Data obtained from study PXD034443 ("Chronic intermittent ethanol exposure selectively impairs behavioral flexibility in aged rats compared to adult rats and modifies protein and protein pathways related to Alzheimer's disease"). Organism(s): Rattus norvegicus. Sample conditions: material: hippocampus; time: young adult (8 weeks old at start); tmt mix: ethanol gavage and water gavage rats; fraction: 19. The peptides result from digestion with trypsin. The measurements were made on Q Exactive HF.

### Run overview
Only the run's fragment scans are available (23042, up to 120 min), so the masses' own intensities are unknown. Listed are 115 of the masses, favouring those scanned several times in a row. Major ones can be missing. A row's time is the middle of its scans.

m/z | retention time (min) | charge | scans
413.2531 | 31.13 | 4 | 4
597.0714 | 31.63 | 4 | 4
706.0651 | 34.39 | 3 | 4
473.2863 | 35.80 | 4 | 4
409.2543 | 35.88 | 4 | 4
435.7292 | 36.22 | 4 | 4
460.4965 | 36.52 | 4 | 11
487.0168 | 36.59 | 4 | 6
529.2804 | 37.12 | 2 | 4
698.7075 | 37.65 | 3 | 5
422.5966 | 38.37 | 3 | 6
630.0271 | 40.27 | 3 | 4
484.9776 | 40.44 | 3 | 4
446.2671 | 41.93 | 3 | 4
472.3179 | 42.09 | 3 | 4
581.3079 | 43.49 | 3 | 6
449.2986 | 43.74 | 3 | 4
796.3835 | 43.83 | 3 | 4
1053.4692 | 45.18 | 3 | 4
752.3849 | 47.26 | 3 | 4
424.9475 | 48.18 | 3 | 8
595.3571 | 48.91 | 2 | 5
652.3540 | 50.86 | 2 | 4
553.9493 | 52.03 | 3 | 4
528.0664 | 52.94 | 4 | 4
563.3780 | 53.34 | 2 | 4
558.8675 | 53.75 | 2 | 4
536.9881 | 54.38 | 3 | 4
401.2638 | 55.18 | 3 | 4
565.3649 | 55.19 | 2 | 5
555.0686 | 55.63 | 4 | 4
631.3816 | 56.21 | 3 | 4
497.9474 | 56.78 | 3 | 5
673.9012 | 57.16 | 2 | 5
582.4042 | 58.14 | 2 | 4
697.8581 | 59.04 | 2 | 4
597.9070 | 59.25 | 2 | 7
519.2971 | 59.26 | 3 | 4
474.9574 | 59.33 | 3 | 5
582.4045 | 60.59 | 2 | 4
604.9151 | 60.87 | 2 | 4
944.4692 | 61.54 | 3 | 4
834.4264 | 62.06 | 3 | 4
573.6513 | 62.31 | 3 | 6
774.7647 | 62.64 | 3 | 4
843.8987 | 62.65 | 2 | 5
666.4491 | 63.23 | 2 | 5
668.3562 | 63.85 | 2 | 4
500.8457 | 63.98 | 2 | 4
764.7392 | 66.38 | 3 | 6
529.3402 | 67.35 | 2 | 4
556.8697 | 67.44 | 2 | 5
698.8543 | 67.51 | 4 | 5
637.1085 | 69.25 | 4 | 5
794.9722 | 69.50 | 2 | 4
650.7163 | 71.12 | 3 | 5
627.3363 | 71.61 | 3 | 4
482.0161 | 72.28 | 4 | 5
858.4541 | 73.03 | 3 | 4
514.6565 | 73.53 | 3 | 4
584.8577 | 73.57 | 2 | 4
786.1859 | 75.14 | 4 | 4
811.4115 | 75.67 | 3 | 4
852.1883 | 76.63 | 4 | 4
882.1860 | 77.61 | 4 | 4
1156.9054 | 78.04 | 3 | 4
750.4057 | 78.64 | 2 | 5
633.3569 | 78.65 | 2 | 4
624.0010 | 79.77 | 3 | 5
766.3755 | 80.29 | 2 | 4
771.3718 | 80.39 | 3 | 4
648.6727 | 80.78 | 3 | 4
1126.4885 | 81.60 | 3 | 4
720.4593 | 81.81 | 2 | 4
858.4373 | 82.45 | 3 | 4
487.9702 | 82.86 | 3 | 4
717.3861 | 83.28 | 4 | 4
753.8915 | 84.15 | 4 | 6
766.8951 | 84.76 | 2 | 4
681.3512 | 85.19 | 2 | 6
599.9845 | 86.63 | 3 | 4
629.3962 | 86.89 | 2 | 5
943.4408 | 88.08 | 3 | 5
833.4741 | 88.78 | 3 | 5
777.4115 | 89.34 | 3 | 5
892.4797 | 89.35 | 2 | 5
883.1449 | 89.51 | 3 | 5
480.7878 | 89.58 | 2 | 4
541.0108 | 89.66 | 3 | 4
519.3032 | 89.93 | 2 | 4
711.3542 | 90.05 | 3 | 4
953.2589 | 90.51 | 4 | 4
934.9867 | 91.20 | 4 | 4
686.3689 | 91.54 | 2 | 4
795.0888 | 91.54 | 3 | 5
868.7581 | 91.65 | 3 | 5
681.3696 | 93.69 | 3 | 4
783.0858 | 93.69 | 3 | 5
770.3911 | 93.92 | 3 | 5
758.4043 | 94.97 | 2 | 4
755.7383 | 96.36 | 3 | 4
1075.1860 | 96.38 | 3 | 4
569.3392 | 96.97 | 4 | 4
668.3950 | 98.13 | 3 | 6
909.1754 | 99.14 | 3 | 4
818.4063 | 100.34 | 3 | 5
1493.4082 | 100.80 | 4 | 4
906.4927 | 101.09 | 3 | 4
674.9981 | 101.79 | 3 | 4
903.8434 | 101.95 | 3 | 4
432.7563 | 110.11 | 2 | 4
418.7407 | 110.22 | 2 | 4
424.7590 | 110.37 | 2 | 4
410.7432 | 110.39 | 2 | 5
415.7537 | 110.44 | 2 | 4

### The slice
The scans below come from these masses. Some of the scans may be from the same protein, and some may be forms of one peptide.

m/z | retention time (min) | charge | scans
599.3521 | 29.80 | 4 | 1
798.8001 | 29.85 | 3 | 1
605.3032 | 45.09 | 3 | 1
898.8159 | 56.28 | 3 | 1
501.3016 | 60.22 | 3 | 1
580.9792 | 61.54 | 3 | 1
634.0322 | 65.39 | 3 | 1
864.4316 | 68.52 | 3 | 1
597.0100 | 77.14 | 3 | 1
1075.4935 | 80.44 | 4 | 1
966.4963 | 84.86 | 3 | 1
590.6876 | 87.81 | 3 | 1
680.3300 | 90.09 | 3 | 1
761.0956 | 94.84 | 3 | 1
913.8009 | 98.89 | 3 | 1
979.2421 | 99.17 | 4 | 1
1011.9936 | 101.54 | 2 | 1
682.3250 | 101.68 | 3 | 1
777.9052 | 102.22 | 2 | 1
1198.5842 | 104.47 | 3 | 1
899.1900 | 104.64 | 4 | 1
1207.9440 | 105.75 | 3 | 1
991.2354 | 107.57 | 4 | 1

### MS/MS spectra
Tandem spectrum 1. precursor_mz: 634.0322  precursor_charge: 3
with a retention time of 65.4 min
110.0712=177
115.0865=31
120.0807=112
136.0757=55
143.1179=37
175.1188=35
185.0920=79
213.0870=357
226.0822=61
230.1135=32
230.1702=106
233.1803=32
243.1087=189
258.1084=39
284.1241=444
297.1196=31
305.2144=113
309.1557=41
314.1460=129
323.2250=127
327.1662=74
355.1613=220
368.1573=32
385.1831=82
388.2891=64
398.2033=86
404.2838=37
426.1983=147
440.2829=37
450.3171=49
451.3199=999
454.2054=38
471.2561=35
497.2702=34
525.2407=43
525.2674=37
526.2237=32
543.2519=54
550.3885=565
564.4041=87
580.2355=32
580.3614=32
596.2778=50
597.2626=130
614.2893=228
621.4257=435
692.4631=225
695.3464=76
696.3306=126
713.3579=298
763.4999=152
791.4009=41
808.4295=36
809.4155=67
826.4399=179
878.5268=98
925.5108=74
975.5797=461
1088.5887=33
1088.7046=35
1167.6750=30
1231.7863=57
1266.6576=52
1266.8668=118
What it could be:
  NQAASAAVLVPDAAAVK[TMTpro]: almost certain
From: SEC14-like protein 1 (Sec14l1, A6HL08)
Interpreted peaks: 185.0920 (int(PD-CO)) | 213.0870 (int(PD)) | 226.0822 (b2-NH3+) | 230.1135 (int(AAS)) | 243.1087 (b2+) | 258.1084 (int(DAA)) | 284.1241 (int(PDA)) | 297.1196 (b3-NH3+) | 305.2144 (cleaved tag) | 314.1460 (b3+) | 355.1613 (int(PDAA)) | 368.1573 (b4-NH3+) | 385.1831 (b4+) | 426.1983 (int(PDAAA)) | 451.3199 (y1+) | 454.2054 (b5-H2O+) | 525.2407 (b6-H2O+) | 525.2674 (int(PDAAAV)) | 526.2237 (b6-NH3+) | 543.2519 (b6+) | 550.3885 (y2+) | 596.2778 (b7-H2O+) | 597.2626 (b7-NH3+) | 614.2893 (b7+) | 621.4257 (y3+) | 692.4631 (y4+) | 695.3464 (b8-H2O+) | 696.3306 (b8-NH3+) | 713.3579 (b8+) | 763.4999 (y5+) | 808.4295 (b9-H2O+) | 809.4155 (b9-NH3+) | 826.4399 (b9+) | 878.5268 (y6+) | 925.5108 (b10+) | 975.5797 (y7+)

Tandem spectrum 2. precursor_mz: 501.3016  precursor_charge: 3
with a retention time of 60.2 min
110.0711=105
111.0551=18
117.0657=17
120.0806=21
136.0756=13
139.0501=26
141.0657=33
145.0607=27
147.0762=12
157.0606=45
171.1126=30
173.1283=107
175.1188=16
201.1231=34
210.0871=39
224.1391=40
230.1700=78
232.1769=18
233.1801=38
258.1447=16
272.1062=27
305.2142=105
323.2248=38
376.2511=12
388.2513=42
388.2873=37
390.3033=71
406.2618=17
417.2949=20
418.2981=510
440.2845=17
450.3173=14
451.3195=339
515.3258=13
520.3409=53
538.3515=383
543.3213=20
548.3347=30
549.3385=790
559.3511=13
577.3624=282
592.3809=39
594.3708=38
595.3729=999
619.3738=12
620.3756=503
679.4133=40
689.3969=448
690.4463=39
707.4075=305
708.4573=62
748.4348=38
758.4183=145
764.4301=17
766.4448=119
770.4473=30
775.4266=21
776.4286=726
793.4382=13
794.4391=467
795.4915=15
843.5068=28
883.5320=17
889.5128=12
What it could be:
  [TMTpro]-LMASSLGSK[TMTpro]: almost certain
From: Cytoplasmic linker associated protein 1 (Clasp1, F1LNQ9)
Interpreted peaks: 117.0657 (int(GS-CO)) | 145.0607 (int(GS)) | 171.1126 (int(LG)) | 173.1283 (int(SL-CO)) | 201.1231 (int(SL)) | 258.1447 (int(SLG)) | 305.2142 (cleaved tag) | 390.3033 (a1+) | 418.2981 (b1+) | 451.3195 (y1+) | 520.3409 (y2-H2O+) | 538.3515 (y2+) | 549.3385 (b2+) | 577.3624 (y3-H2O+) | 592.3809 (a3+) | 595.3729 (y3+) | 620.3756 (b3+) | 679.4133 (a4+) | 689.3969 (b4-H2O+) | 690.4463 (y4-H2O+) | 707.4075 (b4+) | 708.4573 (y4+) | 766.4448 (a5+) | 776.4286 (b5-H2O+) | 794.4391 (b5+) | 795.4915 (y5+) | 889.5128 (b6-H2O+)

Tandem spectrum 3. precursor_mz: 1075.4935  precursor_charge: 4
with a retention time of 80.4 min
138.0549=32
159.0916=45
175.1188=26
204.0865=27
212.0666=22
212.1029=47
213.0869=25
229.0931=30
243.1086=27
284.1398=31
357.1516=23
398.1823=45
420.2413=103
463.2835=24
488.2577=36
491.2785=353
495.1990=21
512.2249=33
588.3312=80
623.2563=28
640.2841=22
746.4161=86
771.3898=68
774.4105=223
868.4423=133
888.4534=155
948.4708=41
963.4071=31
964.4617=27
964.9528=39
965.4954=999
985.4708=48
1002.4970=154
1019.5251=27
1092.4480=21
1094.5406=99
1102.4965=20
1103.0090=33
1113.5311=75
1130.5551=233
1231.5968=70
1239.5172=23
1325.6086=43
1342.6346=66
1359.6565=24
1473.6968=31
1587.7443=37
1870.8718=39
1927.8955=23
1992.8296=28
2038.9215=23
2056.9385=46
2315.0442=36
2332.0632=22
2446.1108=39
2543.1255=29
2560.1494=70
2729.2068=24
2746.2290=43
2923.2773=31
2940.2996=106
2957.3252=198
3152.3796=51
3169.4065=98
What it could be:
  [TMTpro]-DAPWNNQPDPNWNNQFEGPWNNQHEPPPWGGAQR: almost certain
From: Calcium homeostasis endoplasmic reticulum protein (Cherp, D3ZAX5)
Interpreted peaks: 159.0916 (imm. W) | 175.1188 (y1+) | 212.1029 (int(PN)) | 213.0869 (int(PD)) | 229.0931 (int(NN)) | 243.1086 (int(NQ)) | 284.1398 (int(PW)) | 357.1516 (int(NNQ)) | 398.1823 (int(PWN)) | 420.2413 (b1+) | 463.2835 (a2+) | 488.2577 (y5+) | 491.2785 (b2+) | 512.2249 (int(PWNN)) | 588.3312 (b3+) | 640.2841 (int(PWNNQ)) | 746.4161 (a4+) | 771.3898 (y7+) | 774.4105 (b4+) | 868.4423 (y8+) | 888.4534 (b5+) | 948.4708 (y9-NH3+) | 965.4954 (y9+) | 985.4708 (b6-NH3+) | 1002.4970 (b6+) | 1094.5406 (y10+) | 1102.4965 (y19++) | 1113.5311 (b7-NH3+) | 1130.5551 (b7+) | 1231.5968 (y11+) | 1325.6086 (b9-NH3+) | 1342.6346 (b9+) | 1359.6565 (y12+) | 1473.6968 (y13+) | 1587.7443 (y14+) | 1870.8718 (y16+) | 1927.8955 (y17+) | 2038.9215 (y18-H2O+) | 2056.9385 (y18+) | 2315.0442 (y20-NH3+) | 2332.0632 (y20+) | 2446.1108 (y21+) | 2543.1255 (y22-NH3+) | 2560.1494 (y22+) | 2729.2068 (y23-NH3+) | 2746.2290 (y23+) | 2923.2773 (b22-NH3+) | 2940.2996 (b22+) | 2957.3252 (y25+) | 3152.3796 (y27-NH3+) | 3169.4065 (y27+)

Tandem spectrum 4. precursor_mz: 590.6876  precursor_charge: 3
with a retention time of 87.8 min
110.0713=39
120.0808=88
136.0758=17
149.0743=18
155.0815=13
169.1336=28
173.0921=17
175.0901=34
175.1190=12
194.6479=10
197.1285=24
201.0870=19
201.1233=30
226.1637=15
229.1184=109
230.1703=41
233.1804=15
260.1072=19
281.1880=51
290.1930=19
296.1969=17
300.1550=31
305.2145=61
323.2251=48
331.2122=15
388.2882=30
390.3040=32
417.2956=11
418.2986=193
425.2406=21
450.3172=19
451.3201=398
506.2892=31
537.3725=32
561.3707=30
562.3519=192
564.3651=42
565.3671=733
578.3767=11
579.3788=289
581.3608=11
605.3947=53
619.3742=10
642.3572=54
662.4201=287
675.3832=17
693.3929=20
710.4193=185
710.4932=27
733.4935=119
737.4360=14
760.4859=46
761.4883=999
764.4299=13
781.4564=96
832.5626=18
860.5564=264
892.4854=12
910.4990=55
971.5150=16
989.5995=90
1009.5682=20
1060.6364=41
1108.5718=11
What it could be:
  [TMTpro]-LFPVVEAMQK[TMTpro]: almost certain
From: Xyloside xylosyltransferase 1 (Xxylt1, D4ADL7)
Interpreted peaks: 120.0808 (imm. F) | 169.1336 (int(PV-CO)) | 173.0921 (int(EA-CO)) | 197.1285 (int(PV)) | 201.0870 (int(EA)) | 201.1233 (int(VE-CO)) | 226.1637 (y1++) | 229.1184 (int(VE)) | 260.1072 (int(MQ)) | 290.1930 (y2++) | 296.1969 (int(PVV)) | 300.1550 (int(VEA)) | 305.2145 (cleaved tag) | 390.3040 (a1+) | 418.2986 (b1+) | 425.2406 (int(PVVE)) | 451.3201 (y1+) | 537.3725 (a2+) | 561.3707 (y2-H2O+) | 562.3519 (y2-NH3+) | 565.3671 (b2+) | 579.3788 (y2+) | 662.4201 (b3+) | 693.3929 (y3-NH3+) | 710.4193 (y3+) | 733.4935 (a4+) | 761.4883 (b4+) | 764.4299 (y4-NH3+) | 781.4564 (y4+) | 832.5626 (a5+) | 860.5564 (b5+) | 892.4854 (y5-H2O+) | 910.4990 (y5+) | 989.5995 (b6+) | 1009.5682 (y6+) | 1060.6364 (b7+)

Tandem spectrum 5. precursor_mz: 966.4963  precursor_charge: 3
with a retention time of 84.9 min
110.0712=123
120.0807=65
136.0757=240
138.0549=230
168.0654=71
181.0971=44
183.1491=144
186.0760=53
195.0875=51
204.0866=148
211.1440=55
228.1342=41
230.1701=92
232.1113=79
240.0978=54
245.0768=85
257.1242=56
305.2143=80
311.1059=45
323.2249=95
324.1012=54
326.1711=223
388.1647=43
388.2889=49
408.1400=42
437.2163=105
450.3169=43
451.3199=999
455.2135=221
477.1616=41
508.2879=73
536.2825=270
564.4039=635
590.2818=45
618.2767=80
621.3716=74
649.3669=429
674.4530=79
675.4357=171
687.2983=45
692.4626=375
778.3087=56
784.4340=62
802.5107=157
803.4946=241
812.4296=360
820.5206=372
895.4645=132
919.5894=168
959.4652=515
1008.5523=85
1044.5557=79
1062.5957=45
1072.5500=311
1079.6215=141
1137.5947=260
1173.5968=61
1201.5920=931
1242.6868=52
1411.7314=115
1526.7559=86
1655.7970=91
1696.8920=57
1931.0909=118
What it could be:
  HGLEVIYM[Oxidation]IEPIDEYC[Carbamidomethyl]VQQLK[TMTpro]: almost certain
From: Heat shock protein HSP 90-alpha (Hsp90aa1, P82995)
Interpreted peaks: 110.0712 (imm. H) | 136.0757 (imm. Y) | 183.1491 (int(PI-CO)) | 195.0875 (b2+) | 211.1440 (int(PI)) | 228.1342 (int(VQ)) | 245.0768 (int(DE)) | 257.1242 (int(QQ)) | 305.2143 (cleaved tag) | 311.1059 (int(YM[Oxidation])) | 324.1012 (int(YC[Carbamidomethyl])) | 326.1711 (int(PID)) | 388.1647 (int(C[Carbamidomethyl]VQ)) | 408.1400 (int(DEY)) | 437.2163 (b4+) | 451.3199 (y1+) | 455.2135 (int(EPID)) | 508.2879 (a5+) | 536.2825 (b5+) | 564.4039 (y2+) | 618.2767 (int(PIDEY)) | 621.3716 (a6+) | 649.3669 (b6+) | 674.4530 (y3-H2O+) | 675.4357 (y3-NH3+) | 692.4626 (y3+) | 778.3087 (int(PIDEYC[Carbamidomethyl])) | 784.4340 (a7+) | 802.5107 (y4-H2O+) | 803.4946 (y4-NH3+) | 812.4296 (b7+) | 820.5206 (y4+) | 895.4645 (b8-CH4SO+) | 919.5894 (y5+) | 959.4652 (b8+) | 1008.5523 (b9-CH4SO+) | 1044.5557 (a9+) | 1062.5957 (y6-NH3+) | 1072.5500 (b9+) | 1079.6215 (y6+) | 1137.5947 (b10-CH4SO+) | 1173.5968 (a10+) | 1201.5920 (b10+) | 1242.6868 (y7+) | 1411.7314 (b12+) | 1526.7559 (b13+) | 1655.7970 (b14+) | 1696.8920 (y11+)

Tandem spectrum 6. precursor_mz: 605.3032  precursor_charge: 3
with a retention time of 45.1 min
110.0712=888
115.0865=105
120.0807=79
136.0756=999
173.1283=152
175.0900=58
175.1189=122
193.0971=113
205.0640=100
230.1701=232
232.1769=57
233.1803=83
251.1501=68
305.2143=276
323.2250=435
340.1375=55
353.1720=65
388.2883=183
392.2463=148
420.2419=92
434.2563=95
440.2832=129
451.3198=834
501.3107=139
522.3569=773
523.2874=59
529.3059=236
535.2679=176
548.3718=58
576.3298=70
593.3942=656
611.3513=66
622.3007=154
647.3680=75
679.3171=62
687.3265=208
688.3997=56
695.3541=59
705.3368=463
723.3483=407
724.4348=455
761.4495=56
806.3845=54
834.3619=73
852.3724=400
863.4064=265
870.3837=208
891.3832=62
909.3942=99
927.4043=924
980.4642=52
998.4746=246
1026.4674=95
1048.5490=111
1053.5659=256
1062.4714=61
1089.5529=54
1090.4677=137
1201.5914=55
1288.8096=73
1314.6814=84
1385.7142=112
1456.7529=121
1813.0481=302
What it could be:
  [TMTpro]-DN[Deamidated]STM[Oxidation]GYMAAK[TMTpro]: almost certain
From: Heat shock protein HSP 90-alpha (Hsp90aa1, P82995)
Interpreted peaks: 136.0756 (imm. Y) | 205.0640 (int(M[Oxidation]G)) | 305.2143 (cleaved tag) | 392.2463 (a1+) | 420.2419 (b1+) | 451.3198 (y1+) | 522.3569 (y2+) | 535.2679 (b2+) | 593.3942 (y3+) | 622.3007 (b3+) | 695.3541 (a4+) | 705.3368 (b4-H2O+) | 723.3483 (b4+) | 724.4348 (y4+) | 806.3845 (b5-CH4SO+) | 852.3724 (b5-H2O+) | 863.4064 (b6-CH4SO+) | 870.3837 (b5+) | 909.3942 (b6-H2O+) | 927.4043 (b6+) | 1026.4674 (b7-CH4SO+) | 1062.4714 (a7+) | 1090.4677 (b7+)

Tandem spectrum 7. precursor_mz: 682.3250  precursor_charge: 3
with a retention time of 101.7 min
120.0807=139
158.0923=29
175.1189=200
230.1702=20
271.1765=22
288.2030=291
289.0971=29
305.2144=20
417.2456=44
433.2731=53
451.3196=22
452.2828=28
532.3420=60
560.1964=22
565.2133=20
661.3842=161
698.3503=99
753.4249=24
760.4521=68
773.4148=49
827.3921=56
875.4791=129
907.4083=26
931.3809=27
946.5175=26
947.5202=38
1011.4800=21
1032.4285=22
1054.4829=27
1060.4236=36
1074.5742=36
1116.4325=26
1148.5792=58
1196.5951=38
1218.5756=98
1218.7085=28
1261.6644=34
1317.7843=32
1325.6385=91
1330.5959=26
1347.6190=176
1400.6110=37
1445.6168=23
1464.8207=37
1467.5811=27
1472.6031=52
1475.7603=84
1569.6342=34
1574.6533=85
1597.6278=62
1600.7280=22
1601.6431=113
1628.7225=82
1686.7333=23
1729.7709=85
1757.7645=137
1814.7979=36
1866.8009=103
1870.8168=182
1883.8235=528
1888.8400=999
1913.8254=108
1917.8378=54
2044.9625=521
What it could be:
  [TMTpro]-FMDEFFEQVEEIR plus a sodium ion in place of a proton (+21.982 Da), site not determined: highly likely
From: Syntaxin-1A (Stx1a, P32851) (or a close relative)
Interpreted peaks: 120.0807 (imm. F) | 158.0923 (y1-NH3+) | 175.1189 (y1+) | 271.1765 (y2-NH3+) | 288.2030 (y2+) | 305.2144 (cleaved tag) | 417.2456 (y3+) | 452.2828 (b1+) | 698.3503 (b3+) | 773.4148 (y6+) | 1196.5951 (y9+) | 1330.5959 (y10-NH3+) | 1347.6190 (y10+) | 1400.6110 (b8+) | 1445.6168 (y11-NH3+) | 1600.7280 (a10+) | 1628.7225 (b10+) | 1729.7709 (a11+) | 1757.7645 (b11+) | 2044.9625 (precursor+)

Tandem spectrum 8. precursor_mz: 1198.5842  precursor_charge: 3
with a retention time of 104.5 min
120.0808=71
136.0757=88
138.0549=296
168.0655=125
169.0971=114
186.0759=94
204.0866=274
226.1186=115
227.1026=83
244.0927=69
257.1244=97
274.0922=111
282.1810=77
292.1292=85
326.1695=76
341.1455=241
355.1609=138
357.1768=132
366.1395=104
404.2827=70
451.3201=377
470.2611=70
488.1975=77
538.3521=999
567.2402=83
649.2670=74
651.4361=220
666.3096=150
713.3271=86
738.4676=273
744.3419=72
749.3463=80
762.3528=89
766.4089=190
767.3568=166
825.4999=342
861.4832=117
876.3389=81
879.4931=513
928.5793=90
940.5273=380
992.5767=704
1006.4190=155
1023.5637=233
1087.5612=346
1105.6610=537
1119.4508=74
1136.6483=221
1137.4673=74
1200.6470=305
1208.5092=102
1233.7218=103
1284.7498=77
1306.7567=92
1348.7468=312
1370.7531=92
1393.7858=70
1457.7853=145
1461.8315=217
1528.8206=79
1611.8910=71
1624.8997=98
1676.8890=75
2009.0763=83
What it could be:
  TTTSEELEDMLESGNPAIFASGIIM[Oxidation]DSSISK[TMTpro]: almost certain
From: Syntaxin-1A (Stx1a, P32851)
Interpreted peaks: 120.0808 (imm. F) | 282.1810 (int(PAI)) | 451.3201 (y1+) | 538.3521 (y2+) | 649.2670 (b6+) | 651.4361 (y3+) | 738.4676 (y4+) | 744.3419 (b7-H2O+) | 762.3528 (b7+) | 825.4999 (y5+) | 940.5273 (y6+) | 1006.4190 (b9+) | 1023.5637 (y7-CH4SO+) | 1087.5612 (y7+) | 1119.4508 (b10-H2O+) | 1136.6483 (y8-CH4SO+) | 1137.4673 (b10+) | 1200.6470 (y8+) | 1306.7567 (y10-CH4SO+) | 1370.7531 (y10+) | 1393.7858 (y11-CH4SO+) | 1457.7853 (y11+) | 1528.8206 (y12+) | 1611.8910 (y13-CH4SO+)

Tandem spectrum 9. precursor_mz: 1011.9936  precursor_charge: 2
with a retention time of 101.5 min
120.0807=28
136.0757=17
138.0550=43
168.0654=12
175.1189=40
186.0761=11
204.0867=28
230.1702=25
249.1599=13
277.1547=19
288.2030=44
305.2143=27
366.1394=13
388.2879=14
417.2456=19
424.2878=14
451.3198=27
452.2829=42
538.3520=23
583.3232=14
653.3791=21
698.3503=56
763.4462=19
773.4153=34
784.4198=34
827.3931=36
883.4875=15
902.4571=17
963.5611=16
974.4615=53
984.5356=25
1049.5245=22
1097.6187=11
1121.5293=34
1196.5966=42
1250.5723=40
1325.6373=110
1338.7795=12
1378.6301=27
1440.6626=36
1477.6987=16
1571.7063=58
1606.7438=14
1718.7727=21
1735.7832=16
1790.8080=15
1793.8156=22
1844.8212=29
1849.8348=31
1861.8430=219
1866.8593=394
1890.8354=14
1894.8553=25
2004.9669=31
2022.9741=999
Compared with scan 7, the neutral mass is about 21.98 Da lighter. The peaks in common include scan 7's b1+, b3+, y1+, y2+, y3+, y6+ and y9+. Shifted by that mass: that scan's b8+ to 1378.6301, b10+ to 1606.7438, b11+ to 1735.7832, y10+ to 1325.6373.
What it could be:
  [TMTpro]-FMDEFFEQVEEIR: almost certain
From: Syntaxin-1A (Stx1a, P32851) (or a close relative)
Interpreted peaks: 120.0807 (imm. F) | 175.1189 (y1+) | 288.2030 (y2+) | 305.2143 (cleaved tag) | 417.2456 (y3+) | 424.2878 (a1+) | 452.2829 (b1+) | 583.3232 (b2+) | 698.3503 (b3+) | 773.4153 (y6+) | 827.3931 (b4+) | 902.4571 (y7+) | 974.4615 (b5+) | 1049.5245 (y8+) | 1121.5293 (b6+) | 1196.5966 (y9+) | 1250.5723 (b7+) | 1325.6373 (y10+) | 1378.6301 (b8+) | 1440.6626 (y11+) | 1477.6987 (b9+) | 1571.7063 (y12+) | 1606.7438 (b10+) | 1718.7727 (b11-NH3+) | 1735.7832 (b11+) | 2022.9741 (precursor+)

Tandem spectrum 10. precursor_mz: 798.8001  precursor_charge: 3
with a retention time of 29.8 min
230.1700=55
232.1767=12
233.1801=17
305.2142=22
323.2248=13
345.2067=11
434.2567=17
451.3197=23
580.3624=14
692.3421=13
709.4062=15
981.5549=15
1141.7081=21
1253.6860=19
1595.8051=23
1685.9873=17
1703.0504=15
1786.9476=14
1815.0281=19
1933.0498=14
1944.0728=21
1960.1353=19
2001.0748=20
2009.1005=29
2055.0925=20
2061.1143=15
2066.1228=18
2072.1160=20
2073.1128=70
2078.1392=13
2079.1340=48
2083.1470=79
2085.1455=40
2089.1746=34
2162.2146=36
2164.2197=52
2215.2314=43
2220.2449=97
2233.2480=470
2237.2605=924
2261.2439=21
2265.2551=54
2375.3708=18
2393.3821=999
What it could be:
  [TMTpro]-EEEK[TMTpro]EK[TMTpro]EEK[TMTpro]: highly likely
From: Heat shock protein HSP 90-alpha (Hsp90aa1, P82995)
Interpreted peaks: 305.2142 (cleaved tag) | 434.2567 (b1+) | 451.3197 (y1+) | 580.3624 (y2+) | 692.3421 (b3+) | 709.4062 (y3+) | 1141.7081 (y4+) | 1253.6860 (b5+) | 1685.9873 (b6+) | 1703.0504 (y6+) | 1815.0281 (b7+) | 1944.0728 (b8+)

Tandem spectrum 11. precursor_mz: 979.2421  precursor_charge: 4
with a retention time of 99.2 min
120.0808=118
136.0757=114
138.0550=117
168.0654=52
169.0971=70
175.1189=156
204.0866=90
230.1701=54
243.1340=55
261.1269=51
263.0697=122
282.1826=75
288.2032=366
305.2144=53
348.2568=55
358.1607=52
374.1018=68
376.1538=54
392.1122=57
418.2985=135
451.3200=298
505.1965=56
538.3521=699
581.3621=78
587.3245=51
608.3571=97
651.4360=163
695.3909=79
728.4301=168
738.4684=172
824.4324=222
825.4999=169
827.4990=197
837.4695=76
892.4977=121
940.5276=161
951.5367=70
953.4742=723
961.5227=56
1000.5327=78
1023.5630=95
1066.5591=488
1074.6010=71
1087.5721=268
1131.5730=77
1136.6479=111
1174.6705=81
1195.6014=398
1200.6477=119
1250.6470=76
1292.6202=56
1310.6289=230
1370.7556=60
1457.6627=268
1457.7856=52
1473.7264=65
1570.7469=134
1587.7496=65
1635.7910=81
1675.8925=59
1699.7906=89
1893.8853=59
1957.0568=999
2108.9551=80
Against scan 8, the neutral mass is about 320.21 Da heavier. Recurring here: scan 8's y3+, y4+, y5+, y6+, y7+, y8+, y10+ and y11+. Shifted by that mass: scan 8's b10+ to 1457.6627.
What it could be:
  [TMTpro]-TTTSEELEDM[Oxidation]LESGNPAIFASGIIM[Oxidation]DSSISK[TMTpro]: almost certain
From: Syntaxin-1A (Stx1a, P32851)
Interpreted peaks: 120.0808 (imm. F) | 169.0971 (int(PA)) | 243.1340 (int(EL)) | 261.1269 (int(M[Oxidation]L)) | 263.0697 (int(DM[Oxidation])) | 282.1826 (int(PAI)) | 305.2144 (cleaved tag) | 358.1607 (int(LED)) | 374.1018 (int(EDM[Oxidation]-H2O)) | 376.1538 (int(DM[Oxidation]L)) | 392.1122 (int(EDM[Oxidation])) | 451.3200 (y1+) | 505.1965 (int(LEDM[Oxidation])) | 538.3521 (y2+) | 608.3571 (b3+) | 651.4360 (y3+) | 695.3909 (b4+) | 738.4684 (y4+) | 824.4324 (b5+) | 825.4999 (y5+) | 940.5276 (y6+) | 953.4742 (b6+) | 1023.5630 (y7-CH4SO+) | 1066.5591 (b7+) | 1087.5721 (y7+) | 1136.6479 (y8-CH4SO+) | 1195.6014 (b8+) | 1200.6477 (y8+) | 1292.6202 (b9-H2O+) | 1310.6289 (b9+) | 1370.7556 (y10+) | 1457.6627 (b10+) | 1457.7856 (y11+) | 1570.7469 (b11+) | 1635.7910 (b12-CH4SO+) | 1675.8925 (y13+) | 1699.7906 (b12+) | 1893.8853 (b15-CH4SO+) | 1957.0568 (y16+) | 2108.9551 (b17-NH3+)

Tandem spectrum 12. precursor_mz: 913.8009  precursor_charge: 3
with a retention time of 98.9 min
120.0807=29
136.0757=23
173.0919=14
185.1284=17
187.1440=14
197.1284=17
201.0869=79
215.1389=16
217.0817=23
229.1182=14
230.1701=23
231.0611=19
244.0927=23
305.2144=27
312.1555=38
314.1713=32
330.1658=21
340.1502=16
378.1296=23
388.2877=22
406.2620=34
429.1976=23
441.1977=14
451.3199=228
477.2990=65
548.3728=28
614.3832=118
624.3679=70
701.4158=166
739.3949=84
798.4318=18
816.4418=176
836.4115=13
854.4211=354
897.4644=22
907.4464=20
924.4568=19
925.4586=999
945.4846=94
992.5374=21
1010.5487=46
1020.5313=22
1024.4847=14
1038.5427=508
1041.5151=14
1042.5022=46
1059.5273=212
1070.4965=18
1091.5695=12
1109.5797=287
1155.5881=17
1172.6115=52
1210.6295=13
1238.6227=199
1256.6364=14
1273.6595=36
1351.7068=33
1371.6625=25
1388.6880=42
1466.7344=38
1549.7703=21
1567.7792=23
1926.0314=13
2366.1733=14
What it could be:
  [TMTpro]-TAFDDAIAELDTLNEDSYK[TMTpro]: almost certain
From: 14-3-3 protein gamma (Ywhag, P61983)
Interpreted peaks: 120.0807 (imm. F) | 136.0757 (imm. Y) | 173.0919 (int(AE-CO)) | 185.1284 (int(AI)) | 187.1440 (int(TL-CO)) | 197.1284 (int(TL-H2O)) | 201.0869 (int(AE)) | 215.1389 (int(TL)) | 217.0817 (int(DT)) | 229.1182 (int(LD)) | 231.0611 (int(DD)) | 244.0927 (int(NE)) | 305.2144 (cleaved tag) | 312.1555 (int(LDT-H2O)) | 314.1713 (int(IAE)) | 330.1658 (int(LDT)) | 378.1296 (int(FDD)) | 406.2620 (b1+) | 429.1976 (int(AELD)) | 451.3199 (y1+) | 477.2990 (b2+) | 614.3832 (y2+) | 624.3679 (b3+) | 701.4158 (y3+) | 739.3949 (b4+) | 798.4318 (y4-H2O+) | 816.4418 (y4+) | 836.4115 (b5-H2O+) | 854.4211 (b5+) | 897.4644 (a6+) | 907.4464 (b6-H2O+) | 925.4586 (b6+) | 945.4846 (y5+) | 1010.5487 (a7+) | 1020.5313 (b7-H2O+) | 1038.5427 (b7+) | 1041.5151 (y6-H2O+) | 1042.5022 (y6-NH3+) | 1059.5273 (y6+) | 1091.5695 (b8-H2O+) | 1109.5797 (b8+) | 1155.5881 (y7-NH3+) | 1172.6115 (y7+) | 1210.6295 (a9+) | 1238.6227 (b9+) | 1256.6364 (y8-NH3+) | 1273.6595 (y8+) | 1351.7068 (b10+) | 1371.6625 (y9-NH3+) | 1388.6880 (y9+) | 1466.7344 (b11+) | 1549.7703 (b12-H2O+) | 1567.7792 (b12+)

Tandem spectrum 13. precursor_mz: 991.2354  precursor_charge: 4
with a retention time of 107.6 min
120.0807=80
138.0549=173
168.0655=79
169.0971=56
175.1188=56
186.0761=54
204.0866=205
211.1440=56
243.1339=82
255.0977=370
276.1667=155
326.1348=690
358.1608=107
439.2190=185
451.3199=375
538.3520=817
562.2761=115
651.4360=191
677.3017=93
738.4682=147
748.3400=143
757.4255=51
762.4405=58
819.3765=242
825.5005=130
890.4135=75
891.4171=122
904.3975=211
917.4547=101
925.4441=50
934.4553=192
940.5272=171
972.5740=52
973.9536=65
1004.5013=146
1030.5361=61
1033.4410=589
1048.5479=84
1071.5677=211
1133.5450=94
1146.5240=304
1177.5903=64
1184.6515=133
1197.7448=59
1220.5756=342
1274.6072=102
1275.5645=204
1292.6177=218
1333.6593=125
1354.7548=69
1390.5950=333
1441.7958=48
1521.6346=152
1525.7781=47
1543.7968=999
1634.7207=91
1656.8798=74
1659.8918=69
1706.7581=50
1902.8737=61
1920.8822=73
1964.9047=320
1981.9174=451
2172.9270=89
What it could be:
  [TMTpro]-TTTS[Phospho]EELEDMLESGNPAIFASGIIMDSSISK[TMTpro]: about even
  [TMTpro]-TT[Phospho]TSEELEDMLESGNPAIFASGIIMDSSISK[TMTpro]: less likely
  [TMTpro]-TTT[Phospho]SEELEDMLESGNPAIFASGIIMDSSISK[TMTpro]: less likely
  [TMTpro]-T[Phospho]TTSEELEDMLESGNPAIFASGIIMDSSISK[TMTpro]: less likely
These differ only in where the modification sits.
From: Syntaxin-1A (Stx1a, P32851)
Interpreted peaks, assuming the first: 120.0807 (imm. F) | 169.0971 (int(PA)) | 243.1339 (int(EL)) | 358.1608 (int(LED)) | 451.3199 (y1+) | 538.3520 (y2+) | 651.4360 (y3+) | 738.4682 (y4+) | 825.5005 (y5+) | 904.3975 (b5+) | 940.5272 (y6+) | 1033.4410 (b6+) | 1048.5479 (b7-H3PO4+) | 1071.5677 (y7+) | 1146.5240 (b7+) | 1177.5903 (b8-H3PO4+) | 1184.6515 (y8+) | 1275.5645 (b8+) | 1292.6177 (b9-H3PO4+) | 1354.7548 (y10+) | 1390.5950 (b9+) | 1441.7958 (y11+) | 1521.6346 (b10+) | 1634.7207 (b11+) | 1659.8918 (y13+) | 2172.9270 (b17-NH3+)

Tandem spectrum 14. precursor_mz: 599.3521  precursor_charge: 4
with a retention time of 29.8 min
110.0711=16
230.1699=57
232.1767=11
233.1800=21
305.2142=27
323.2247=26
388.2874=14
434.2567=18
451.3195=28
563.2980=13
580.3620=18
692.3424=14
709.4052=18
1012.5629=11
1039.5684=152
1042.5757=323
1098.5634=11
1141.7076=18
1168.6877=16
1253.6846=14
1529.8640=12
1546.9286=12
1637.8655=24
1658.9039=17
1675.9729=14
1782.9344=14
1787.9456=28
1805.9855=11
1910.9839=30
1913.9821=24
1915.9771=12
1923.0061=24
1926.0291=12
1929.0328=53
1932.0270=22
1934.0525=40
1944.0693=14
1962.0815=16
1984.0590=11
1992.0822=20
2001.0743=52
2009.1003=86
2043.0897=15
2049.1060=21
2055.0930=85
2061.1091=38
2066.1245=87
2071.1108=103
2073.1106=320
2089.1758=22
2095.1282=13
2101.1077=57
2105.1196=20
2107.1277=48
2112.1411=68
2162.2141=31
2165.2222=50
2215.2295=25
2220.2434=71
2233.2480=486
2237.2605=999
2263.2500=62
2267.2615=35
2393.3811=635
The same neutral mass as scan 10, in a different charge state and at about the same time. The peaks in common include scan 10's b1+, b3+, b5+, b8+, y1+, y2+, y3+ and y4+.
What it could be:
  [TMTpro]-EEEK[TMTpro]EK[TMTpro]EEK[TMTpro]: highly likely
From: Heat shock protein HSP 90-alpha (Hsp90aa1, P82995)
Interpreted peaks: 305.2142 (cleaved tag) | 434.2567 (b1+) | 451.3195 (y1+) | 563.2980 (b2+) | 580.3620 (y2+) | 692.3424 (b3+) | 709.4052 (y3+) | 1141.7076 (y4+) | 1253.6846 (b5+) | 1944.0693 (b8+)

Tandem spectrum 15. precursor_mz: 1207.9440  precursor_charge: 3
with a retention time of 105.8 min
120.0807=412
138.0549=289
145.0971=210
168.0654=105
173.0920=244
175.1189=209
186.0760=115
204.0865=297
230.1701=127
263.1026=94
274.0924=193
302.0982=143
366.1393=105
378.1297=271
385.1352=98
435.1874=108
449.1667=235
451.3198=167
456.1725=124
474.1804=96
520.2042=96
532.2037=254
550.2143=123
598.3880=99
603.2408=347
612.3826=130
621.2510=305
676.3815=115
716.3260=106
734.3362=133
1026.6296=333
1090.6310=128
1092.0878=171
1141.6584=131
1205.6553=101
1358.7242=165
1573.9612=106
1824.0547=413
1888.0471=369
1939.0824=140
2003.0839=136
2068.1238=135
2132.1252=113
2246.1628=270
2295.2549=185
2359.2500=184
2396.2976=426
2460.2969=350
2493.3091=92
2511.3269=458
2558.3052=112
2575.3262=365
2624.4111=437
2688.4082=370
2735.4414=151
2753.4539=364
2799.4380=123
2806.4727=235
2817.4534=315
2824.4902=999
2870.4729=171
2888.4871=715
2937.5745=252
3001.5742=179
What it could be:
  TAFDDAIAELDTLNEDSYK[TMTpro]DSTLIM[Oxidation]QLLR: almost certain
From: 14-3-3 protein gamma (Ywhag, P61983)
Interpreted peaks: 120.0807 (imm. F) | 145.0971 (a2+) | 173.0920 (b2+) | 175.1189 (y1+) | 263.1026 (int(FD)) | 302.0982 (int(DDA)) | 378.1297 (int(FDD)) | 435.1874 (b4+) | 449.1667 (int(AFDD)) | 532.2037 (b5-H2O+) | 550.2143 (b5+) | 603.2408 (b6-H2O+) | 612.3826 (y5-CH4SO+) | 621.2510 (b6+) | 676.3815 (y5+) | 716.3260 (b7-H2O+) | 734.3362 (b7+) | 1026.6296 (y9-CH4SO+) | 1090.6310 (y9+) | 1141.6584 (y10-CH4SO+) | 1205.6553 (y10+) | 1573.9612 (y11-CH4SO+) | 1824.0547 (y13-CH4SO+) | 1888.0471 (y13+) | 1939.0824 (y14-CH4SO+) | 2003.0839 (y14+) | 2068.1238 (y15-CH4SO+) | 2132.1252 (y15+) | 2246.1628 (y16+) | 2295.2549 (y17-CH4SO+) | 2359.2500 (y17+) | 2396.2976 (y18-CH4SO+) | 2460.2969 (y18+) | 2511.3269 (y19-CH4SO+) | 2558.3052 (y19-NH3+) | 2575.3262 (y19+) | 2624.4111 (y20-CH4SO+) | 2688.4082 (y20+) | 2753.4539 (y21-CH4SO+) | 2799.4380 (y21-H2O+) | 2817.4534 (y21+) | 2824.4902 (y22-CH4SO+) | 2870.4729 (y22-H2O+) | 2888.4871 (y22+) | 2937.5745 (y23-CH4SO+) | 3001.5742 (y23+)

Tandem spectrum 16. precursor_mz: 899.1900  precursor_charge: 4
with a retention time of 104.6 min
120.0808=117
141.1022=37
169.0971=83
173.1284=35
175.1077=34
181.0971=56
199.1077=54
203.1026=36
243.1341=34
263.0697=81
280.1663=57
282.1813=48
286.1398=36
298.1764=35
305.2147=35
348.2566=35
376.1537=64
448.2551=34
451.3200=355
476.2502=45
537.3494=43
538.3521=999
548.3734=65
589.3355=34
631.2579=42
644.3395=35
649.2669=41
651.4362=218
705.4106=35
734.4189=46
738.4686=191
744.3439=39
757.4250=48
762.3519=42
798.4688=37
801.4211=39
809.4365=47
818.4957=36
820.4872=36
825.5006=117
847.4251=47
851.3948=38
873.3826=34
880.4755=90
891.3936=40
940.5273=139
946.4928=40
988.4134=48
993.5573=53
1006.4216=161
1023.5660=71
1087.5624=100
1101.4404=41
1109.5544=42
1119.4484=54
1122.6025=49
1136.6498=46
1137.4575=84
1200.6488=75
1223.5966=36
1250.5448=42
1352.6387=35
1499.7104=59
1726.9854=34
Same neutral mass as scan 8, in a different charge state and at about the same time. The peaks in common include scan 8's y1+, y2+, y3+, y4+, y5+, y6+, y7+ and y8+.
What it could be:
  TTTSEELEDMLESGNPAIFASGIIM[Oxidation]DSSISK[TMTpro]: almost certain
From: Syntaxin-1A (Stx1a, P32851)
Interpreted peaks: 120.0808 (imm. F) | 141.1022 (int(PA-CO)) | 169.0971 (int(PA)) | 175.1077 (a2+) | 203.1026 (b2+) | 243.1341 (int(EL)) | 263.0697 (int(M[Oxidation]D)) | 282.1813 (int(PAI)) | 286.1398 (b3-H2O+) | 305.2147 (cleaved tag) | 376.1537 (int(IM[Oxidation]D)) | 451.3200 (y1+) | 538.3521 (y2+) | 631.2579 (b6-H2O+) | 649.2669 (b6+) | 651.4362 (y3+) | 738.4686 (y4+) | 744.3439 (b7-H2O+) | 762.3519 (b7+) | 825.5006 (y5+) | 873.3826 (b8-H2O+) | 891.3936 (b8+) | 940.5273 (y6+) | 988.4134 (b9-H2O+) | 1006.4216 (b9+) | 1023.5660 (y7-CH4SO+) | 1087.5624 (y7+) | 1119.4484 (b10-H2O+) | 1136.6498 (y8-CH4SO+) | 1137.4575 (b10+) | 1200.6488 (y8+) | 1250.5448 (b11+)

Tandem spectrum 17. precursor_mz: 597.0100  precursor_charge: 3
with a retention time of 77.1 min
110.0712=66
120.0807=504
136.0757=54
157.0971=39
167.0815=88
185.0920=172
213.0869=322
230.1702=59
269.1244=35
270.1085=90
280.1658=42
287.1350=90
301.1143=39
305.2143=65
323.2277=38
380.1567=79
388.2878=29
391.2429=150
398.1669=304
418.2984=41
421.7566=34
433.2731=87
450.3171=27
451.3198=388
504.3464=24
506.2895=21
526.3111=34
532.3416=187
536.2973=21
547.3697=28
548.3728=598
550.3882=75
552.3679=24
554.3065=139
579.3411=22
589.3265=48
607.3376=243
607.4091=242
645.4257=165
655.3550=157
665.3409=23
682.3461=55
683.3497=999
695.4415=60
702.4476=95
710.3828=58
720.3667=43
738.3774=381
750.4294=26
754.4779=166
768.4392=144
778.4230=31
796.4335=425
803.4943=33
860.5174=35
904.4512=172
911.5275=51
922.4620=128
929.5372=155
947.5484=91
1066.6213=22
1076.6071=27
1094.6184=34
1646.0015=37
What it could be:
  [TMTpro]-SGGTMPSIFGVK[TMTpro]: almost certain
From: APC membrane recruitment protein 2 (Amer2, A0A0G2JWK6)
Interpreted peaks: 120.0807 (imm. F) | 305.2143 (cleaved tag) | 451.3198 (y1+) | 506.2895 (b3+) | 550.3882 (y2+) | 579.3411 (a4+) | 589.3265 (b4-H2O+) | 607.3376 (b4+) | 607.4091 (y3+) | 710.3828 (a5+) | 720.3667 (b5-H2O+) | 738.3774 (b5+) | 754.4779 (y4+) | 904.4512 (b7-H2O+) | 922.4620 (b7+)
Probably mixed in: [TMTpro]-QVIGTGSFFPK[TMTpro], charge 3, m/z 597.02; its peaks: 532.3416 (b2+) | 548.3728 (y2+) | 645.4257 (b3+) | 695.4415 (y3+) | 702.4476 (b4+) | 803.4943 (b5+) | 860.5174 (b6+) | 929.5372 (y5+) | 947.5484 (b7+) | 1094.6184 (b8+)

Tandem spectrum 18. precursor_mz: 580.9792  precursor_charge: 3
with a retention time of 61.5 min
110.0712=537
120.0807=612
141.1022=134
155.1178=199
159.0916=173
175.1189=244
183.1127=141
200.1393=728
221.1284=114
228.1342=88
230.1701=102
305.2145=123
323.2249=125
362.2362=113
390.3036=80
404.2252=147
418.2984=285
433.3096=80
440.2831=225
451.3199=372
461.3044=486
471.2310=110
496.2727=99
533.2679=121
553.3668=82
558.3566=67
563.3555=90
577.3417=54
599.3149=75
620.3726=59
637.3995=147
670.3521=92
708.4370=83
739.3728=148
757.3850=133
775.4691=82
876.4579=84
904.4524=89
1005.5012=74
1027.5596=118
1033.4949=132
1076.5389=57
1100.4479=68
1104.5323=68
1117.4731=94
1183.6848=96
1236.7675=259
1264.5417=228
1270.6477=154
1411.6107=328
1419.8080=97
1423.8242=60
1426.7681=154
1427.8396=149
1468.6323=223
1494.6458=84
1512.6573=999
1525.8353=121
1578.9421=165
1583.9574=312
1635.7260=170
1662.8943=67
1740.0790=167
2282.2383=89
What it could be:
  REEALASFEAWK[TMTpro]: almost certain
From: Microtubule-associated protein 9 (Map9, D3ZAG3)
Interpreted peaks: 120.0807 (imm. F) | 159.0916 (imm. W) | 305.2145 (cleaved tag) | 433.3096 (y1-H2O+) | 451.3199 (y1+) | 599.3149 (b5+) | 620.3726 (y2-NH3+) | 637.3995 (y2+) | 670.3521 (b6+) | 708.4370 (y3+) | 739.3728 (b7-H2O+) | 757.3850 (b7+) | 876.4579 (a8+) | 904.4524 (b8+) | 1005.5012 (a9+) | 1033.4949 (b9+) | 1076.5389 (a10+) | 1104.5323 (b10+)

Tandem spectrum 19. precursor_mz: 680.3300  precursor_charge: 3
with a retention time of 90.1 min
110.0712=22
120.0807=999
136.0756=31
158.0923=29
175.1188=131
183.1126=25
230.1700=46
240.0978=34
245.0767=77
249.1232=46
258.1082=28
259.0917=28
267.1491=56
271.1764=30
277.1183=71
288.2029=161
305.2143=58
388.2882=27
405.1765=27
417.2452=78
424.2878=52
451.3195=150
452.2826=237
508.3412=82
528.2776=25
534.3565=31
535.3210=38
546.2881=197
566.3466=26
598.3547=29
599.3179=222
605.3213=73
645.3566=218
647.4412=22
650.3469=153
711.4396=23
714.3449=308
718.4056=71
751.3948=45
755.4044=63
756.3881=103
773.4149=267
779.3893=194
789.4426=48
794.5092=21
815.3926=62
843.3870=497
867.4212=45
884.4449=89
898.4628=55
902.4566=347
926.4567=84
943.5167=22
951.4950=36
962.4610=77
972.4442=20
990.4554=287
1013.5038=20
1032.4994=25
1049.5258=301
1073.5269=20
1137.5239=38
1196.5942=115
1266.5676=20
Compared with scan 9, this peptide measures about 16.00 Da heavier. Shared peaks include that scan's b1+, y1+, y2+, y3+, y6+, y7+, y8+ and y9+. Shifted by that mass: that scan's b2+ to 599.3179, b3+ to 714.3449, b4+ to 843.3870, b5+ to 990.4554, b6+ to 1137.5239.
What it could be:
  [TMTpro]-FM[Oxidation]DEFFEQVEEIR: almost certain
From: Syntaxin-1A (Stx1a, P32851) (or a close relative)
Interpreted peaks: 120.0807 (imm. F) | 158.0923 (y1-NH3+) | 175.1188 (y1+) | 240.0978 (int(EQ-H2O)) | 245.0767 (int(DE)) | 249.1232 (int(EF-CO)) | 258.1082 (int(EQ)) | 259.0917 (int(EE)) | 271.1764 (y2-NH3+) | 277.1183 (int(EF)) | 288.2029 (y2+) | 305.2143 (cleaved tag) | 405.1765 (int(FEQ)) | 417.2452 (y3+) | 424.2878 (a1+) | 452.2826 (b1+) | 528.2776 (y4-H2O+) | 535.3210 (b2-CH4SO+) | 546.2881 (y4+) | 599.3179 (b2+) | 645.3566 (y5+) | 650.3469 (b3-CH4SO+) | 714.3449 (b3+) | 755.4044 (y6-H2O+) | 756.3881 (y6-NH3+) | 773.4149 (y6+) | 779.3893 (b4-CH4SO+) | 815.3926 (a4+) | 843.3870 (b4+) | 884.4449 (y7-H2O+) | 902.4566 (y7+) | 926.4567 (b5-CH4SO+) | 962.4610 (a5+) | 972.4442 (b5-H2O+) | 990.4554 (b5+) | 1032.4994 (y8-NH3+) | 1049.5258 (y8+) | 1073.5269 (b6-CH4SO+) | 1137.5239 (b6+) | 1196.5942 (y9+) | 1266.5676 (b7+)

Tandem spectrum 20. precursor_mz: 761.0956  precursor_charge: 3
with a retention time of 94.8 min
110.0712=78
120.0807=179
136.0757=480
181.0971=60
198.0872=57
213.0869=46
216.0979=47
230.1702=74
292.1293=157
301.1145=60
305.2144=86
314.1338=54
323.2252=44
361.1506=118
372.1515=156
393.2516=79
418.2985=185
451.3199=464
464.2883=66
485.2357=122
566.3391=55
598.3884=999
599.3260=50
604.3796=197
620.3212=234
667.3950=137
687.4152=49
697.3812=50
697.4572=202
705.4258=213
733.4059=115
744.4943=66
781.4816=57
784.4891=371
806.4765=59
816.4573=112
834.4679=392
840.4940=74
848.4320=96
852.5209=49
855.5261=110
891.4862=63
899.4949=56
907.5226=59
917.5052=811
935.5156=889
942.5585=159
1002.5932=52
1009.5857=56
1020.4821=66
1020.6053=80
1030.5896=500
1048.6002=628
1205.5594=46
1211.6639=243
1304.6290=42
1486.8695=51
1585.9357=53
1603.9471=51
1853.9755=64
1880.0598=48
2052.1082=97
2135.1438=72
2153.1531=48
What it could be:
  [TMTpro]-LWTETIYQSASVFK[TMTpro]: almost certain
From: SEC14-like protein 1 (Sec14l1, A6HL08)
Interpreted peaks: 120.0807 (imm. F) | 136.0757 (imm. Y) | 198.0872 (int(QS-H2O)) | 216.0979 (int(QS)) | 292.1293 (int(YQ)) | 305.2144 (cleaved tag) | 418.2985 (b1+) | 451.3199 (y1+) | 598.3884 (y2+) | 604.3796 (b2+) | 687.4152 (b3-H2O+) | 697.4572 (y3+) | 705.4258 (b3+) | 784.4891 (y4+) | 806.4765 (a4+) | 816.4573 (b4-H2O+) | 834.4679 (b4+) | 855.5261 (y5+) | 907.5226 (a5+) | 917.5052 (b5-H2O+) | 935.5156 (b5+) | 942.5585 (y6+) | 1020.6053 (a6+) | 1030.5896 (b6-H2O+) | 1048.6002 (b6+) | 1211.6639 (b7+)

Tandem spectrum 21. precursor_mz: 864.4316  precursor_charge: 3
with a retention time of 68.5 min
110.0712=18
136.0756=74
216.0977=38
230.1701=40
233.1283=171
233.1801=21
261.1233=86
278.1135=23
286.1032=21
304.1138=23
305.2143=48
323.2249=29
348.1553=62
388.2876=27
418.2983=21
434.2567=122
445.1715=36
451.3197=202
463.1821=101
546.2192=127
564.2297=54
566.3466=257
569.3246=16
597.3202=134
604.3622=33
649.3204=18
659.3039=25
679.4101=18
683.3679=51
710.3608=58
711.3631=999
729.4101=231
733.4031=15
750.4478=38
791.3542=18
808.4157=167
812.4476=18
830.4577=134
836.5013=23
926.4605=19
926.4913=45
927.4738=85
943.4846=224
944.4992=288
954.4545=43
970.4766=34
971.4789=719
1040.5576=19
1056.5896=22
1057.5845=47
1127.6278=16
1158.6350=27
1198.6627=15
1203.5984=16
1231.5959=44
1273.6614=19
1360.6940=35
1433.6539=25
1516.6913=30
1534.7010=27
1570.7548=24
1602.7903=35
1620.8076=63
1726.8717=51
What it could be:
  [TMTpro]-EYNPYPYSDTINTYDK[TMTpro]: almost certain
From: Cytoplasmic linker associated protein 1 (Clasp1, F1LNQ9)
Interpreted peaks: 136.0756 (imm. Y) | 216.0977 (int(NT)) | 233.1283 (int(PY-CO)) | 261.1233 (int(PY)) | 278.1135 (int(YN)) | 286.1032 (int(SDT-H2O)) | 304.1138 (int(SDT)) | 305.2143 (cleaved tag) | 348.1553 (int(PYS)) | 434.2567 (b1+) | 451.3197 (y1+) | 463.1821 (int(PYSD)) | 564.2297 (int(PYSDT)) | 566.3466 (y2+) | 569.3246 (a2+) | 597.3202 (b2+) | 683.3679 (a3+) | 711.3631 (b3+) | 729.4101 (y3+) | 808.4157 (b4+) | 812.4476 (y4-H2O+) | 830.4577 (y4+) | 926.4913 (y5-H2O+) | 927.4738 (y5-NH3+) | 943.4846 (a5+) | 944.4992 (y5+) | 954.4545 (b5-NH3+) | 971.4789 (b5+) | 1040.5576 (y6-NH3+) | 1057.5845 (y6+) | 1158.6350 (y7+) | 1203.5984 (a7+) | 1231.5959 (b7+) | 1273.6614 (y8+) | 1360.6940 (y9+) | 1433.6539 (b9+) | 1516.6913 (b10-H2O+) | 1534.7010 (b10+) | 1602.7903 (y11-H2O+) | 1620.8076 (y11+)

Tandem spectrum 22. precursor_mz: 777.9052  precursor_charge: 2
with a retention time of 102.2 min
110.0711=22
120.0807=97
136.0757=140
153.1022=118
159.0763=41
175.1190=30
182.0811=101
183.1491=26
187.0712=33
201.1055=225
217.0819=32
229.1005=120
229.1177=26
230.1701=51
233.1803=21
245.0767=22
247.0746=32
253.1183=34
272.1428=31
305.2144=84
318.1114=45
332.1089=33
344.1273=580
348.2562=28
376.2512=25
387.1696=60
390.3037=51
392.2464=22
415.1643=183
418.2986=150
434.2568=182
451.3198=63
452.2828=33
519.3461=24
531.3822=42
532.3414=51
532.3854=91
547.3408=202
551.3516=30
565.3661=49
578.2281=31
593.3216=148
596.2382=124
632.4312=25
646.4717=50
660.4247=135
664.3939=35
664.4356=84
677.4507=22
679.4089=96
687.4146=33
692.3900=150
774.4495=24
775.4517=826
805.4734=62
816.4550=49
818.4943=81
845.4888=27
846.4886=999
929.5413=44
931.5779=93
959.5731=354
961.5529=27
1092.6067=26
What it could be:
  [TMTpro]-ELLDALPMDAY: almost certain
From: Ganglioside-induced differentiation-associated protein 1-like 1 (Gdap1l1, B4F774)
Interpreted peaks: 136.0757 (imm. Y) | 159.0763 (int(DA-CO)) | 182.0811 (y1+) | 187.0712 (int(DA)) | 201.1055 (int(PM-CO)) | 229.1005 (int(PM)) | 229.1177 (int(LD)) | 247.0746 (int(MD)) | 253.1183 (y2+) | 305.2144 (cleaved tag) | 318.1114 (int(MDA)) | 344.1273 (int(PMD)) | 415.1643 (int(PMDA)) | 434.2568 (b1+) | 519.3461 (a2+) | 547.3408 (b2+) | 578.2281 (y5-H2O+) | 596.2382 (y5+) | 632.4312 (a3+) | 660.4247 (b3+) | 775.4517 (b4+) | 818.4943 (a5+) | 846.4886 (b5+) | 931.5779 (a6+) | 959.5731 (b6+)

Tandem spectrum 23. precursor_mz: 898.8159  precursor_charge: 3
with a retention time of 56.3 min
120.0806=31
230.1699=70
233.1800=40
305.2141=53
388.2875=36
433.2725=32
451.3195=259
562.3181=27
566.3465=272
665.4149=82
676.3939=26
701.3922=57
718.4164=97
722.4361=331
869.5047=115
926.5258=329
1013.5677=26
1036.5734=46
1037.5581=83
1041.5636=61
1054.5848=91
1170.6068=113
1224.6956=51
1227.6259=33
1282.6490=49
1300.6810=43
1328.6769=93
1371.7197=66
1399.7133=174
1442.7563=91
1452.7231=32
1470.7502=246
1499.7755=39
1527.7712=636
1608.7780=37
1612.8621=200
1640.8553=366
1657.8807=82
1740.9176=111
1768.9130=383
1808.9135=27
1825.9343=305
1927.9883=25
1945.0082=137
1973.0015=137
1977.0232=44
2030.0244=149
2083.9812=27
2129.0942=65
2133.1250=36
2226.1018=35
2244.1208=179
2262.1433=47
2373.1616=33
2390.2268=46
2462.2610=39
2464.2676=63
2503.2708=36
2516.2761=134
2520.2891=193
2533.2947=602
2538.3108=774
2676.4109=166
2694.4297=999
What it could be:
  [TMTpro]-QERPPEEGTAAGLQGFGVDK[TMTpro]: almost certain
From: Chemokine-like factor super family 5 (Predicted), isoform CRA_b (Cmtm5, A6KGX8)
Interpreted peaks: 120.0806 (imm. F) | 305.2141 (cleaved tag) | 433.2725 (b1+) | 451.3195 (y1+) | 562.3181 (b2+) | 566.3465 (y2+) | 665.4149 (y3+) | 701.3922 (b3-NH3+) | 718.4164 (b3+) | 722.4361 (y4+) | 869.5047 (y5+) | 926.5258 (y6+) | 1013.5677 (a6+) | 1036.5734 (y7-H2O+) | 1037.5581 (y7-NH3+) | 1041.5636 (b6+) | 1054.5848 (y7+) | 1170.6068 (b7+) | 1224.6956 (y9+) | 1227.6259 (b8+) | 1300.6810 (a9+) | 1328.6769 (b9+) | 1371.7197 (a10+) | 1399.7133 (b10+) | 1442.7563 (a11+) | 1470.7502 (b11+) | 1499.7755 (a12+) | 1527.7712 (b12+) | 1612.8621 (a13+) | 1640.8553 (b13+) | 1740.9176 (a14+) | 1768.9130 (b14+) | 1808.9135 (b15-NH3+) | 1825.9343 (b15+) | 1945.0082 (a16+) | 1973.0015 (b16+) | 1977.0232 (y17+) | 2030.0244 (b17+) | 2129.0942 (b18+) | 2133.1250 (y18+) | 2226.1018 (b19-H2O+) | 2244.1208 (b19+) | 2694.4297 (precursor+)

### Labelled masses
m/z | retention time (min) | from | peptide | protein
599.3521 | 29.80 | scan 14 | [TMTpro]-EEEK[TMTpro]EK[TMTpro]EEK[TMTpro] | Hsp90aa1
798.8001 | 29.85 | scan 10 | [TMTpro]-EEEK[TMTpro]EK[TMTpro]EEK[TMTpro] | Hsp90aa1
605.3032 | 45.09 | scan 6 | [TMTpro]-DN[Deamidated]STM[Oxidation]GYMAAK[TMTpro] | Hsp90aa1
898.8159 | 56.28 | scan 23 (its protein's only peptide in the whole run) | [TMTpro]-QERPPEEGTAAGLQGFGVDK[TMTpro] | Cmtm5 (rests on one peptide)
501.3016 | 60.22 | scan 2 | [TMTpro]-LMASSLGSK[TMTpro] | Clasp1
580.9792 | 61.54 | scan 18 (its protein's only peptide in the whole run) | REEALASFEAWK[TMTpro] | Map9 (rests on one peptide)
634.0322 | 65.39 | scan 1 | NQAASAAVLVPDAAAVK[TMTpro] | Sec14l1
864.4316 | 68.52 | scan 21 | [TMTpro]-EYNPYPYSDTINTYDK[TMTpro] | Clasp1
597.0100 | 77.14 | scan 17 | [TMTpro]-SGGTMPSIFGVK[TMTpro] | Amer2
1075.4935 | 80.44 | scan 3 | [TMTpro]-DAPWNNQPDPNWNNQFEGPWNNQHEPPPWGGAQR | Cherp
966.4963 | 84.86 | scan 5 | HGLEVIYM[Oxidation]IEPIDEYC[Carbamidomethyl]VQQLK[TMTpro] | Hsp90aa1
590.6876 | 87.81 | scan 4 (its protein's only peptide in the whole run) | [TMTpro]-LFPVVEAMQK[TMTpro] | Xxylt1 (rests on one peptide)
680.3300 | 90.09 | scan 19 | [TMTpro]-FM[Oxidation]DEFFEQVEEIR | Stx1a (or a close relative)
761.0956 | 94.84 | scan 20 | [TMTpro]-LWTETIYQSASVFK[TMTpro] | Sec14l1
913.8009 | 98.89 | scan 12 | [TMTpro]-TAFDDAIAELDTLNEDSYK[TMTpro] | Ywhag
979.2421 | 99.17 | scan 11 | [TMTpro]-TTTSEELEDM[Oxidation]LESGNPAIFASGIIM[Oxidation]DSSISK[TMTpro] | Stx1a
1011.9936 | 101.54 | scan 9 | [TMTpro]-FMDEFFEQVEEIR | Stx1a (or a close relative)
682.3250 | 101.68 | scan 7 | [TMTpro]-FMDEFFEQVEEIR, carrying a sodium ion in place of a proton (+21.982 Da) at an undetermined site | Stx1a (or a close relative)
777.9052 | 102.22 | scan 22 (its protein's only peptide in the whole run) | [TMTpro]-ELLDALPMDAY | Gdap1l1 (rests on one peptide)
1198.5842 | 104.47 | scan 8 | TTTSEELEDMLESGNPAIFASGIIM[Oxidation]DSSISK[TMTpro] | Stx1a
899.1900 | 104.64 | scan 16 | TTTSEELEDMLESGNPAIFASGIIM[Oxidation]DSSISK[TMTpro] | Stx1a
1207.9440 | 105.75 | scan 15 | TAFDDAIAELDTLNEDSYK[TMTpro]DSTLIM[Oxidation]QLLR | Ywhag
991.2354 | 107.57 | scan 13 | [TMTpro]-TTTS[Phospho]EELEDMLESGNPAIFASGIIMDSSISK[TMTpro] (site uncertain) | Stx1a

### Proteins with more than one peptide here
- Scans 1 and 20: 2 peptides of SEC14-like protein 1 (Sec14l1, A6HL08). These scans cover residues 198-214 and 520-533 of its 720 residues.
- Scans 2 and 21: 2 peptides of Cytoplasmic linker associated protein 1 (Clasp1, F1LNQ9). These scans cover residues 278-286 and 1303-1318 of its 1578 residues.
- Scans 5, 6, 10 and 14: 3 peptides of Heat shock protein HSP 90-alpha (Hsp90aa1, P82995). These scans cover residues 242-250, 515-535 and 622-632 of its 733 residues.
- Scans 7, 8, 9, 11, 13, 16 and 19: 2 peptides of Syntaxin-1A (Stx1a, P32851). These scans cover residues 29-41 and 159-189 of its 288 residues. 1 of the peptides could also come from a close relative.
- Scans 12 and 15: 2 peptides of 14-3-3 protein gamma (Ywhag, P61983). These scans cover residues 199-227 of its 247 residues.